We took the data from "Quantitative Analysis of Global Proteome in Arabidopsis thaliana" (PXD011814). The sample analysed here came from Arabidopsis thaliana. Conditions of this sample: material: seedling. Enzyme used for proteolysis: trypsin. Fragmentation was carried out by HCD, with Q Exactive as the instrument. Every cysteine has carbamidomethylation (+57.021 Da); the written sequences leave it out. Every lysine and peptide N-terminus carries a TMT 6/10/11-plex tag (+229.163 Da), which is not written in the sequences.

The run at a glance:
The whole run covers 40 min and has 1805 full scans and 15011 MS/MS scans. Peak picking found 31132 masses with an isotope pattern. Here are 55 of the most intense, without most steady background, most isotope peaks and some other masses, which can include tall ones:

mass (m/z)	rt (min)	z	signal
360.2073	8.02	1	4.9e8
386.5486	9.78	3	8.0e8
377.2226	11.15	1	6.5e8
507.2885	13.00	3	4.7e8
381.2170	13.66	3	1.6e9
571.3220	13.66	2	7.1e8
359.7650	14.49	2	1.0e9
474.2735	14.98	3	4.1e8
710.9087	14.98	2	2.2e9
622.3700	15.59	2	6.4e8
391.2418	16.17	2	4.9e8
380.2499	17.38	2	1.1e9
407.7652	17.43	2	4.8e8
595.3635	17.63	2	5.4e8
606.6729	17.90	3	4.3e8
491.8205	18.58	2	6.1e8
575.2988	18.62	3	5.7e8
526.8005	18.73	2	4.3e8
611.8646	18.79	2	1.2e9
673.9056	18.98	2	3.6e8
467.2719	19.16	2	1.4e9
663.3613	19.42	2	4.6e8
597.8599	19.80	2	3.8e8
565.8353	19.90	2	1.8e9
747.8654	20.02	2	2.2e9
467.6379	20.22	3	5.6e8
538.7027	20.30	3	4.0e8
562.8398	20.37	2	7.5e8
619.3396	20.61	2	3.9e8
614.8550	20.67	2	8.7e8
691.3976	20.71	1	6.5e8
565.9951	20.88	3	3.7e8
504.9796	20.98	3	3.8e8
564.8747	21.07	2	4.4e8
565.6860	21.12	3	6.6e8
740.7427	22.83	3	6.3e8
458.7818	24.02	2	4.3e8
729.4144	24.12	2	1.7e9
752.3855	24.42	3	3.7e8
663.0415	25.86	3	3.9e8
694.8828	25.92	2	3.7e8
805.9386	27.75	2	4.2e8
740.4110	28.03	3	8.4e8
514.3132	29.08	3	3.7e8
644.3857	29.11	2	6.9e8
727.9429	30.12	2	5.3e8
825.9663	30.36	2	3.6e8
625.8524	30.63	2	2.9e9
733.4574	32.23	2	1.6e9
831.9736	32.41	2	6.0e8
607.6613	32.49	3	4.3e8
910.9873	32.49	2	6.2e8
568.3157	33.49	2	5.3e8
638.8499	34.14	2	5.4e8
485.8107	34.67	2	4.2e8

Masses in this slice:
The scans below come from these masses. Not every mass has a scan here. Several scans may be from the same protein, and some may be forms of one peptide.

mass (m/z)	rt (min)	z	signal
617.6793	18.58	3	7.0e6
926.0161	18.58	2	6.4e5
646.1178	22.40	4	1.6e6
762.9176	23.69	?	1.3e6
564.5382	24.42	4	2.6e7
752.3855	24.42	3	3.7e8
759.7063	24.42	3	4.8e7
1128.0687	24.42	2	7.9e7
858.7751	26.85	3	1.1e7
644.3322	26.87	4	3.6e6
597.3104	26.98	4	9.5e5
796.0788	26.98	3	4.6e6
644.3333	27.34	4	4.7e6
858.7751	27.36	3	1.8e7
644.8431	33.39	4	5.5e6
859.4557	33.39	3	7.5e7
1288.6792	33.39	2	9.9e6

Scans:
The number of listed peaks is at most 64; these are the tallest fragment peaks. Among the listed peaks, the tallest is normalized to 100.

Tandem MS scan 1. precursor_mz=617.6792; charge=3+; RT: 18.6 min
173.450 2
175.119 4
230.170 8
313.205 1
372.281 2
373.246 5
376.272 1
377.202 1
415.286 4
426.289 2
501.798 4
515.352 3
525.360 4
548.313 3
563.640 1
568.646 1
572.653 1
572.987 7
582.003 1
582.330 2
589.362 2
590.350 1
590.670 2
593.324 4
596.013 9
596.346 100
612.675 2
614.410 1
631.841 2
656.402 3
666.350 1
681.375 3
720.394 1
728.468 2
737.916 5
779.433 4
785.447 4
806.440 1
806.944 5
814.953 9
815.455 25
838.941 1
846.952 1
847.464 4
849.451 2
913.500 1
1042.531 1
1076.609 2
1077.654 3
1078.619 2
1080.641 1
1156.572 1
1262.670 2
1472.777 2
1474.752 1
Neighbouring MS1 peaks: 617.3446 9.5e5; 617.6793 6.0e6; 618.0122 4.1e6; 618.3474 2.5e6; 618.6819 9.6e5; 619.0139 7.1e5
Matched peaks:
mz,ion
175.119,y1+
230.170,whole tag
373.246,y4++
377.202,b1+
426.289,b2-CH4SO+
501.798,y6++
515.352,y2-NH3+
525.360,b3-CH4SO+
589.362,b3+
596.346,prec-CH4SO+++
614.410,y3-NH3+
631.841,y8++
656.402,b4-CH4SO+
681.375,y9++
720.394,b4+
728.468,y4-NH3+
737.916,y10++
785.447,b5-CH4SO+
849.451,b5+
913.500,b6-CH4SO+
1262.670,y8+
Best match: M[Oxidation]LVMEQENVKR
Assignment confidence: fairly high
From: Ribulose bisphosphate carboxylase/oxygenase activase, chloroplastic (RCA, P10896)

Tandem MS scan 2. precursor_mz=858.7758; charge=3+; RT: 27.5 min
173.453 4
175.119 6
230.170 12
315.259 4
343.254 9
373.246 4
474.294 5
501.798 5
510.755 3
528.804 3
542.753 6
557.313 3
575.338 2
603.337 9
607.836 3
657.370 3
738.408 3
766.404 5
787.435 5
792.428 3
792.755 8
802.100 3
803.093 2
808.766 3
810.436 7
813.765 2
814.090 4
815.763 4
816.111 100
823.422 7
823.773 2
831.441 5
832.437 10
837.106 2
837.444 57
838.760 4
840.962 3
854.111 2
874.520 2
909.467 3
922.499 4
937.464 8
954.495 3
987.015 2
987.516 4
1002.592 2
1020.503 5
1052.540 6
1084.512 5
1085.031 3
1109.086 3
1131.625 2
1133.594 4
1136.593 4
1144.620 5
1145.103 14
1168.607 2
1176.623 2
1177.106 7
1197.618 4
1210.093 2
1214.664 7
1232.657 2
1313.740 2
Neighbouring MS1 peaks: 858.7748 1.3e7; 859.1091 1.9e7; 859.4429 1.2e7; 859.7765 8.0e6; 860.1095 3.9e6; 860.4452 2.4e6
Relative to scan 1, this peptide measures about 723.29 Da heavier. Recurring here: scan 1's y1+, y4++ and y6++.
Matched peaks:
mz,ion
175.119,y1+
230.170,whole tag
315.259,a1+
343.254,b1+
373.246,y4++
474.294,b2+
501.798,y6++
557.313,y7-H2O++
575.338,a3+
603.337,b3+
738.408,a4+
766.404,b4+
810.436,y11-H2O++
823.422,b5+
837.444,prec-CH4SO+++
874.520,y5+
909.467,a6+
937.464,b6+
1002.592,y6+
1020.503,b7-CH4SO+
1084.512,b7+
1131.625,y7+
1214.664,y8-CH4SO+
1232.657,b9-CH4SO+
1313.740,y9-CH4SO+
Best match: LMEYGNM[Oxidation]LVM[Oxidation]EQENVKR
Assignment confidence: high
From: Ribulose bisphosphate carboxylase/oxygenase activase, chloroplastic (RCA, P10896)

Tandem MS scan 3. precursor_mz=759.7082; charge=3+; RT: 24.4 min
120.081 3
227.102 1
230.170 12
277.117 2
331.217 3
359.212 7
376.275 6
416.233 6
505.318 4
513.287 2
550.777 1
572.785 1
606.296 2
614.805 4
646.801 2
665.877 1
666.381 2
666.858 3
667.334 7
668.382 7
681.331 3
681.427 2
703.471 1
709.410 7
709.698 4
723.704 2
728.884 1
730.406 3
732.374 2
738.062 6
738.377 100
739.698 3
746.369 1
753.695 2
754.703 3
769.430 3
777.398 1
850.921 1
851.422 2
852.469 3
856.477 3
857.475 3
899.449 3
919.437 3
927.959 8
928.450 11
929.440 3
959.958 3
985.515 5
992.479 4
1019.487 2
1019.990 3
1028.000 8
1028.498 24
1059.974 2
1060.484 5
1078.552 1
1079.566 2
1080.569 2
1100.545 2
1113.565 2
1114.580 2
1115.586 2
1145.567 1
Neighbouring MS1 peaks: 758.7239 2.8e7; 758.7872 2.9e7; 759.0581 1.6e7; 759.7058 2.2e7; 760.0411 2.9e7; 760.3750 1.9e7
Matched peaks: no assignments
Best match: no confident match

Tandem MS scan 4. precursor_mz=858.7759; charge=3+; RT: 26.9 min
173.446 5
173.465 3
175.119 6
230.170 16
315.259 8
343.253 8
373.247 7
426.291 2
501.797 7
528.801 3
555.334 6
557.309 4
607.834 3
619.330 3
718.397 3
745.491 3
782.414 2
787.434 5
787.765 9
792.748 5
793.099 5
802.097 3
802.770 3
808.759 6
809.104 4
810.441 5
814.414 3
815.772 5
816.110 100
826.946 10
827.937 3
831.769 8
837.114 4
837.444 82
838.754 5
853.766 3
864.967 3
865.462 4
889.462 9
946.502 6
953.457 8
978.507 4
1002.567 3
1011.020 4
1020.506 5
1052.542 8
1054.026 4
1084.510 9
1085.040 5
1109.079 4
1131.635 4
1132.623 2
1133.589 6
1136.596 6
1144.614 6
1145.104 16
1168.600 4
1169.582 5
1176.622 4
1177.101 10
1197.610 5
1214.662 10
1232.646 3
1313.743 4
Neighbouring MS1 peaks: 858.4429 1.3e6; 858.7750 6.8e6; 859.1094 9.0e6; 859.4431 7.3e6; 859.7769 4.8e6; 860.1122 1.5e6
The same precursor as scan 2. A modification may sit on another residue here, which would move the fragments between the two sites. Shared peaks include scan 2's b1+, b7+, y1+, y4++, y6++ and y7+.
Matched peaks:
mz,ion
175.119,y1+
230.170,whole tag
315.259,a1+
343.253,b1+
373.247,y4++
426.291,b2-CH4SO+
501.797,y6++
555.334,b3-CH4SO+
557.309,y7-H2O++
619.330,b3+
718.397,b4-CH4SO+
745.491,y4+
837.444,prec-CH4SO+++
889.462,b6-CH4SO+
946.502,y14-CH4SO++
953.457,b6+
978.507,y14++
1020.506,b7-CH4SO+
1084.510,b7+
1131.635,y7+
1133.589,b8-CH4SO+
1214.662,y8-CH4SO+
1232.646,b9-CH4SO+
1313.743,y9-CH4SO+
Best match: LM[Oxidation]EYGNMLVM[Oxidation]EQENVKR
Assignment confidence: medium
Other contenders: LM[Oxidation]EYGNM[Oxidation]LVMEQENVKR (very low)
The peaks do not settle the modification site.
From: Ribulose bisphosphate carboxylase/oxygenase activase, chloroplastic (RCA, P10896)

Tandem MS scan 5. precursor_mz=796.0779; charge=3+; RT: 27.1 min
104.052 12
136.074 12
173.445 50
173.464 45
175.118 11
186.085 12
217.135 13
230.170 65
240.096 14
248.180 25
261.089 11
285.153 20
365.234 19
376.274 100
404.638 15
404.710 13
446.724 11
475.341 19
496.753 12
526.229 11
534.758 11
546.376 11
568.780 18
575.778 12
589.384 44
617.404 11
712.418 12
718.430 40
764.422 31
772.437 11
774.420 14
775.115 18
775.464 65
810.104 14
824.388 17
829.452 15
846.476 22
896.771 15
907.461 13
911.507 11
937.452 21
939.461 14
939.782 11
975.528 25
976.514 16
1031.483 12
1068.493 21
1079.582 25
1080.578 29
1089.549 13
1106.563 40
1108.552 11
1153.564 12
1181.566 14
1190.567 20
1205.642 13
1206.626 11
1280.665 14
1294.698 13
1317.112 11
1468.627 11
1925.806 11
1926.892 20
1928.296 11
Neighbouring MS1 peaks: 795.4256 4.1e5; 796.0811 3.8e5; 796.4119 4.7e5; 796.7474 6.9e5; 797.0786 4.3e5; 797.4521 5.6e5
Matched peaks:
mz,ion
104.052,immonium M
136.074,immonium Y
230.170,whole tag
376.274,y1+
475.341,y2+
589.384,y3+
718.430,y4+
829.452,y5-NH3+
846.476,y5+
937.452,b6+
975.528,y6+
1068.493,b7+
1089.549,y7-NH3+
1106.563,y7+
1181.566,b8+
1205.642,y8+
1280.665,b9+
Best match: LMEYGNMLVMEQENVK
Assignment confidence: high
From: Ribulose bisphosphate carboxylase/oxygenase activase, chloroplastic (RCA, P10896)

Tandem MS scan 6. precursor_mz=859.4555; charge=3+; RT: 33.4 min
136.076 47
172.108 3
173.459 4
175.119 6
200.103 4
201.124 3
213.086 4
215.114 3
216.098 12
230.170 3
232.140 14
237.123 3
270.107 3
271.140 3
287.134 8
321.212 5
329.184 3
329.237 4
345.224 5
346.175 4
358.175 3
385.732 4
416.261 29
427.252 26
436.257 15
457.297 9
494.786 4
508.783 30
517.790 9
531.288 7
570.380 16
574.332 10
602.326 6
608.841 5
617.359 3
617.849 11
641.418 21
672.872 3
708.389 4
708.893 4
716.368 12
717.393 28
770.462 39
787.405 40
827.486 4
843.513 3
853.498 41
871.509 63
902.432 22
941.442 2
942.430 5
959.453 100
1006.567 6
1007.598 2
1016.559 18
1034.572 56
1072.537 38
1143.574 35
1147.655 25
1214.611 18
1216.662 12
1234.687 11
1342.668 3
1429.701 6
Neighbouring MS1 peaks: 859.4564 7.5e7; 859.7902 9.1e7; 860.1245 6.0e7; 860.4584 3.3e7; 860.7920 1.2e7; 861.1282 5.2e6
Matched peaks:
mz,ion
136.076,immonium Y
172.108,QA-CO internal
175.119,y1+
200.103,QA internal
201.124,LS internal
215.114,y2-NH3+
216.098,SQ internal
230.170,whole tag
232.140,y2+
271.140,QAA internal
287.134,SQA internal
329.184,LSQ internal
329.237,b1+
345.224,y3+
416.261,y4+
457.297,b2+
531.288,y5+
570.380,b3+
602.326,y6+
641.418,b4+
716.368,y7+
770.462,b5+
787.405,y8+
843.513,a6+
853.498,b6-H2O+
871.509,b6+
902.432,y9+
941.442,y10-H2O+
942.430,y10-NH3+
959.453,y10+
1016.559,b7-H2O+
1034.572,b7+
1072.537,y11+
1143.574,y12+
1147.655,b8+
1214.611,y13+
1234.687,b9+
1342.668,y14+
1429.701,y15+
Best match: VQLAETYLSQAALGDANADAIGR
Assignment confidence: high
From: Ribulose bisphosphate carboxylase/oxygenase activase, chloroplastic (RCA, P10896)

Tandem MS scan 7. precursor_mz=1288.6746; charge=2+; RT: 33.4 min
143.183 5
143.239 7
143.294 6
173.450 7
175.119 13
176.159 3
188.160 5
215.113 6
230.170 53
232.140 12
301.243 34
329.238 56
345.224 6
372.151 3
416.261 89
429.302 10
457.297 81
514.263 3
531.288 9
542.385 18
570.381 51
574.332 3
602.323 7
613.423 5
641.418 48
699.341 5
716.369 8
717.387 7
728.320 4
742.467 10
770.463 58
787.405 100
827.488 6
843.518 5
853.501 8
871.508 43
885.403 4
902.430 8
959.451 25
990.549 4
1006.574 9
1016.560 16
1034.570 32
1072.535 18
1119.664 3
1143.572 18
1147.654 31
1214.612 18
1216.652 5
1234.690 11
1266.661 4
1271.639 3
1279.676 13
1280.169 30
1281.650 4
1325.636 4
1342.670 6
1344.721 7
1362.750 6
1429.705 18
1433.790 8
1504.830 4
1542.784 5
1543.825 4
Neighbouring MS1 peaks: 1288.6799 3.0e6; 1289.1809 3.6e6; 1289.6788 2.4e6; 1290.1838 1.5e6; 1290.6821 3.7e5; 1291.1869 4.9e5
The same neutral mass as scan 6, in a different charge state and at about the same time. The peaks in common include that scan's y8+, y9+, y10+, y11+, y12+, y13+, y14+ and y15+.
Matched peaks:
mz,ion
175.119,y1+
215.113,y2-NH3+
230.170,whole tag
232.140,y2+
301.243,a1+
329.238,b1+
345.224,y3+
372.151,DANA internal
416.261,y4+
429.302,a2+
457.297,b2+
514.263,y5-NH3+
531.288,y5+
542.385,a3+
570.381,b3+
602.323,y6+
613.423,a4+
641.418,b4+
699.341,y7-NH3+
716.369,y7+
742.467,a5+
770.463,b5+
787.405,y8+
843.518,a6+
853.501,b6-H2O+
871.508,b6+
885.403,y9-NH3+
902.430,y9+
959.451,y10+
1006.574,a7+
1016.560,b7-H2O+
1034.570,b7+
1072.535,y11+
1119.664,a8+
1143.572,y12+
1147.654,b8+
1214.612,y13+
1234.690,b9+
1279.676,prec-H2O++
1280.169,prec-NH3++
1325.636,y14-NH3+
1342.670,y14+
1362.750,b10+
1429.705,y15+
1433.790,b11+
1504.830,b12+
1542.784,y16+
Best match: VQLAETYLSQAALGDANADAIGR
Assignment confidence: high
From: Ribulose bisphosphate carboxylase/oxygenase activase, chloroplastic (RCA, P10896)

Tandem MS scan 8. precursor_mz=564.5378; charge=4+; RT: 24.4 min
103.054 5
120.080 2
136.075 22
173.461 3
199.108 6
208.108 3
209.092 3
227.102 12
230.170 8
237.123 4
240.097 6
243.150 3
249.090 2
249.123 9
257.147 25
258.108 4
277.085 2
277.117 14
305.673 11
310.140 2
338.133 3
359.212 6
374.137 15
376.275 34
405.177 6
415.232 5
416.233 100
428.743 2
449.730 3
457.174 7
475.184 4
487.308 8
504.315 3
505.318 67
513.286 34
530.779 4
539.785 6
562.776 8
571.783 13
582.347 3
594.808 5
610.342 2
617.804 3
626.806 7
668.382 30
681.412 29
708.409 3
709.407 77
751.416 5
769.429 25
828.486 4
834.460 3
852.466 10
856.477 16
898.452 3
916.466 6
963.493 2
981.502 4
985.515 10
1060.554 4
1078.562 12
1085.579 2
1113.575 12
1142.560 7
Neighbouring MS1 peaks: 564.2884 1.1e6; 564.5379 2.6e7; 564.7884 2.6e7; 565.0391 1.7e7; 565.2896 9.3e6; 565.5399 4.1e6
Matched peaks:
mz,ion
120.080,immonium F
136.075,immonium Y
199.108,PE-CO internal
209.092,PE-H2O internal
227.102,PE internal
230.170,whole tag
240.097,EQ-H2O internal
249.090,M[Oxidation]T internal
249.123,FE-CO internal
258.108,EQ internal
277.085,EM[Oxidation] internal
277.117,FE internal
359.212,b1+
374.137,PEM[Oxidation] internal
376.275,y1+
405.177,FEQ internal
416.233,b2+
449.730,y5-H2O++
475.184,PEM[Oxidation]T internal
487.308,y2-H2O+
505.318,y2+
513.286,b3+
539.785,y7-CH4SO++
562.776,y7-H2O++
571.783,y7++
582.347,a4+
610.342,b4+
626.806,y8-H2O++
668.382,y3+
681.412,a5+
709.407,b5+
751.416,y4-H2O+
769.429,y4+
828.486,a6+
852.466,y5-CH4SO+
856.477,b6+
898.452,y5-H2O+
916.466,y5+
981.502,y6-CH4SO+
985.515,b7+
1078.562,y7-CH4SO+
1085.579,a8+
1113.575,b8+
1142.560,y7+
Best match: EGPPVFEQPEM[Oxidation]TYEK
Assignment confidence: high
From: Ribulose bisphosphate carboxylase/oxygenase activase, chloroplastic (RCA, P10896)

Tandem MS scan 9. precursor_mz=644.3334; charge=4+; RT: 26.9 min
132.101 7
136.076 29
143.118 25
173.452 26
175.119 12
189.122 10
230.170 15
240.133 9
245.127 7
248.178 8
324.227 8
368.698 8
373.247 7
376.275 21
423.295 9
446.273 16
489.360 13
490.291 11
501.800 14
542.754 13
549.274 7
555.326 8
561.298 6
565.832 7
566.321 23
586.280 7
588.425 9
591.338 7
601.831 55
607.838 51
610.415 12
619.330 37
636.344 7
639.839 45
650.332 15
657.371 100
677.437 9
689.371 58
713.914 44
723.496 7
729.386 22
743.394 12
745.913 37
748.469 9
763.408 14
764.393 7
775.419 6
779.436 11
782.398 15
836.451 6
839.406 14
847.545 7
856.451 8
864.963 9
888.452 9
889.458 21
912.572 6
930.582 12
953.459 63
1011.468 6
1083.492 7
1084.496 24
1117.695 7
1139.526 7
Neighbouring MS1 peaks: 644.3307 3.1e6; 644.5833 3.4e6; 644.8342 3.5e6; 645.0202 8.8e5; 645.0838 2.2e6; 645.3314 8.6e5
The same neutral mass as scan 2, in a different charge state. A modification may sit on another residue here, which would move the fragments between the two sites. Shared peaks include that scan's b7+, y1+, y4++ and y6++.
Matched peaks:
mz,ion
136.076,immonium Y
175.119,y1+
230.170,whole tag
373.247,y4++
490.291,b2+
501.800,y6++
566.321,y7++
591.338,a3+
607.838,y8-CH4SO++
619.330,b3+
639.839,y8++
657.371,y9-CH4SO++
689.371,y9++
713.914,y10-CH4SO++
745.913,y10++
764.393,b4-H2O+
775.419,b5-CH4SO+
782.398,b4+
839.406,b5+
888.452,y13-NH3++
889.458,b6-CH4SO+
953.459,b6+
1084.496,b7+
Best match: LM[Oxidation]EYGNMLVM[Oxidation]EQENVKR
Assignment confidence: high
From: Ribulose bisphosphate carboxylase/oxygenase activase, chloroplastic (RCA, P10896)

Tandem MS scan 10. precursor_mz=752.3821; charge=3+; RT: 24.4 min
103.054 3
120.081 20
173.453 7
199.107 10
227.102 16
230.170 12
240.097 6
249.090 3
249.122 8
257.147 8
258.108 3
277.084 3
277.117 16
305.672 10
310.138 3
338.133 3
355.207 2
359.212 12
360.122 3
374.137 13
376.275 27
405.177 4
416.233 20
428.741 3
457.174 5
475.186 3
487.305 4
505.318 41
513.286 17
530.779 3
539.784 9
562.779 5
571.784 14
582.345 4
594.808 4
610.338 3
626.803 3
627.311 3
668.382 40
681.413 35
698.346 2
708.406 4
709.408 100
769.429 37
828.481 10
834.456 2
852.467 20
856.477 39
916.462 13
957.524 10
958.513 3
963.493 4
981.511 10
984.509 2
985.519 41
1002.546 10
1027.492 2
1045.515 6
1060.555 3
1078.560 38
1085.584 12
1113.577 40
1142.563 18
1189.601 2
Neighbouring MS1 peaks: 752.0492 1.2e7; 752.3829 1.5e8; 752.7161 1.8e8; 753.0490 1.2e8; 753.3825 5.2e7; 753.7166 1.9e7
Same neutral mass as scan 8, at another charge and at about the same time. The peaks in common include scan 8's b8+, y1+, y2+, y3+, y4+, y5+, y7+ and y7++.
Matched peaks:
mz,ion
120.081,immonium F
199.107,PE-CO internal
227.102,PE internal
230.170,whole tag
240.097,EQ-H2O internal
249.090,M[Oxidation]T internal
249.122,FE-CO internal
258.108,EQ internal
277.084,EM[Oxidation] internal
277.117,FE internal
359.212,b1+
374.137,PEM[Oxidation] internal
376.275,y1+
405.177,FEQ internal
416.233,b2+
475.186,PEM[Oxidation]T internal
487.305,y2-H2O+
505.318,y2+
513.286,b3+
539.784,y7-CH4SO++
562.779,y7-H2O++
571.784,y7++
582.345,a4+
610.338,b4+
626.803,y8-H2O++
668.382,y3+
681.413,a5+
698.346,PPVFEQ internal
709.408,b5+
769.429,y4+
828.481,a6+
852.467,y5-CH4SO+
856.477,b6+
916.462,y5+
957.524,a7+
981.511,y6-CH4SO+
985.519,b7+
1027.492,y6-H2O+
1045.515,y6+
1078.560,y7-CH4SO+
1085.584,a8+
1113.577,b8+
1142.563,y7+
Best match: EGPPVFEQPEM[Oxidation]TYEK
Assignment confidence: high
From: Ribulose bisphosphate carboxylase/oxygenase activase, chloroplastic (RCA, P10896)

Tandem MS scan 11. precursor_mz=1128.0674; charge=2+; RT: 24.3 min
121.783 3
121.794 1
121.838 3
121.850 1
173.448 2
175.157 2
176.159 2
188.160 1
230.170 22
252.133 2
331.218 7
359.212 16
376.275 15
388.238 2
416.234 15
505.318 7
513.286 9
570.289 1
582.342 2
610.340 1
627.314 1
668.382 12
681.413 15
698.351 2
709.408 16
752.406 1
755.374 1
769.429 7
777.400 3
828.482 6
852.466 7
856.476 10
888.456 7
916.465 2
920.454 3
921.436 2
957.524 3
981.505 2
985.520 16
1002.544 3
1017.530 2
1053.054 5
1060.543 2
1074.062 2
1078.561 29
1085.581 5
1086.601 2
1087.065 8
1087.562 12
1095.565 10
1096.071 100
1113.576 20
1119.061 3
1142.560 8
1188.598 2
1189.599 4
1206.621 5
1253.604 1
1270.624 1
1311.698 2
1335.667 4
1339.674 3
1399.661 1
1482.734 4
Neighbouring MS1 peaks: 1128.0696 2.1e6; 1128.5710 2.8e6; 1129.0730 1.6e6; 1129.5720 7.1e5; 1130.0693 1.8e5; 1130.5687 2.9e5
The same neutral mass as scan 8, at another charge and at about the same time. Recurring here: that scan's b7+, b8+, y1+, y2+, y3+, y4+, y5+ and y7+.
Matched peaks:
mz,ion
230.170,whole tag
252.133,GPP internal
331.218,a1+
359.212,b1+
376.275,y1+
388.238,a2+
416.234,b2+
505.318,y2+
513.286,b3+
570.289,PPVFE internal
582.342,a4+
610.340,b4+
668.382,y3+
681.413,a5+
698.351,PPVFEQ internal
709.408,b5+
752.406,y4-NH3+
769.429,y4+
828.482,a6+
852.466,y5-CH4SO+
856.476,b6+
888.456,y13-CH4SO++
916.465,y5+
920.454,y13++
957.524,a7+
981.505,y6-CH4SO+
985.520,b7+
1078.561,y7-CH4SO+
1085.581,a8+
1095.565,b8-H2O+
1096.071,prec-CH4SO++
1113.576,b8+
1119.061,prec-H2O++
1142.560,y7+
1206.621,y8-CH4SO+
1270.624,y8+
1335.667,y9-CH4SO+
1339.674,b10+
1399.661,y9+
1482.734,y10-CH4SO+
Best match: EGPPVFEQPEM[Oxidation]TYEK
Assignment confidence: high
From: Ribulose bisphosphate carboxylase/oxygenase activase, chloroplastic (RCA, P10896)

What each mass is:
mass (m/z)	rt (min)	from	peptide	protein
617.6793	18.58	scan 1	M[Oxidation]LVMEQENVKR	RCA
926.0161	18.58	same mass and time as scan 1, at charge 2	M[Oxidation]LVMEQENVKR	RCA
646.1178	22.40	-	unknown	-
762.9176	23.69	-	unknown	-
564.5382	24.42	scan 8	EGPPVFEQPEM[Oxidation]TYEK	RCA
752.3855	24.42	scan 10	EGPPVFEQPEM[Oxidation]TYEK	RCA
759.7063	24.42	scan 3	unknown	-
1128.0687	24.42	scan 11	EGPPVFEQPEM[Oxidation]TYEK	RCA
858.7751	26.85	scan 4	LM[Oxidation]EYGNMLVM[Oxidation]EQENVKR (site uncertain)	RCA
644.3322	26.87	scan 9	LM[Oxidation]EYGNMLVM[Oxidation]EQENVKR	RCA
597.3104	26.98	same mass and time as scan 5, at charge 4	LMEYGNMLVMEQENVK	RCA
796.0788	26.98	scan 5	LMEYGNMLVMEQENVK	RCA
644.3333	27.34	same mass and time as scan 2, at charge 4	LMEYGNM[Oxidation]LVM[Oxidation]EQENVKR	RCA
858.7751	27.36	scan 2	LMEYGNM[Oxidation]LVM[Oxidation]EQENVKR	RCA
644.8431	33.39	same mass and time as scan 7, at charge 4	VQLAETYLSQAALGDANADAIGR	RCA
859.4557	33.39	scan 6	VQLAETYLSQAALGDANADAIGR	RCA
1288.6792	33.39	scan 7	VQLAETYLSQAALGDANADAIGR	RCA

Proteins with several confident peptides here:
- Scans 1, 2, 4, 5, 6, 7, 8, 9, 10 and 11: 5 peptides of Ribulose bisphosphate carboxylase/oxygenase activase, chloroplastic (RCA, P10896). These scans cover residues 378-432 of its 474 residues.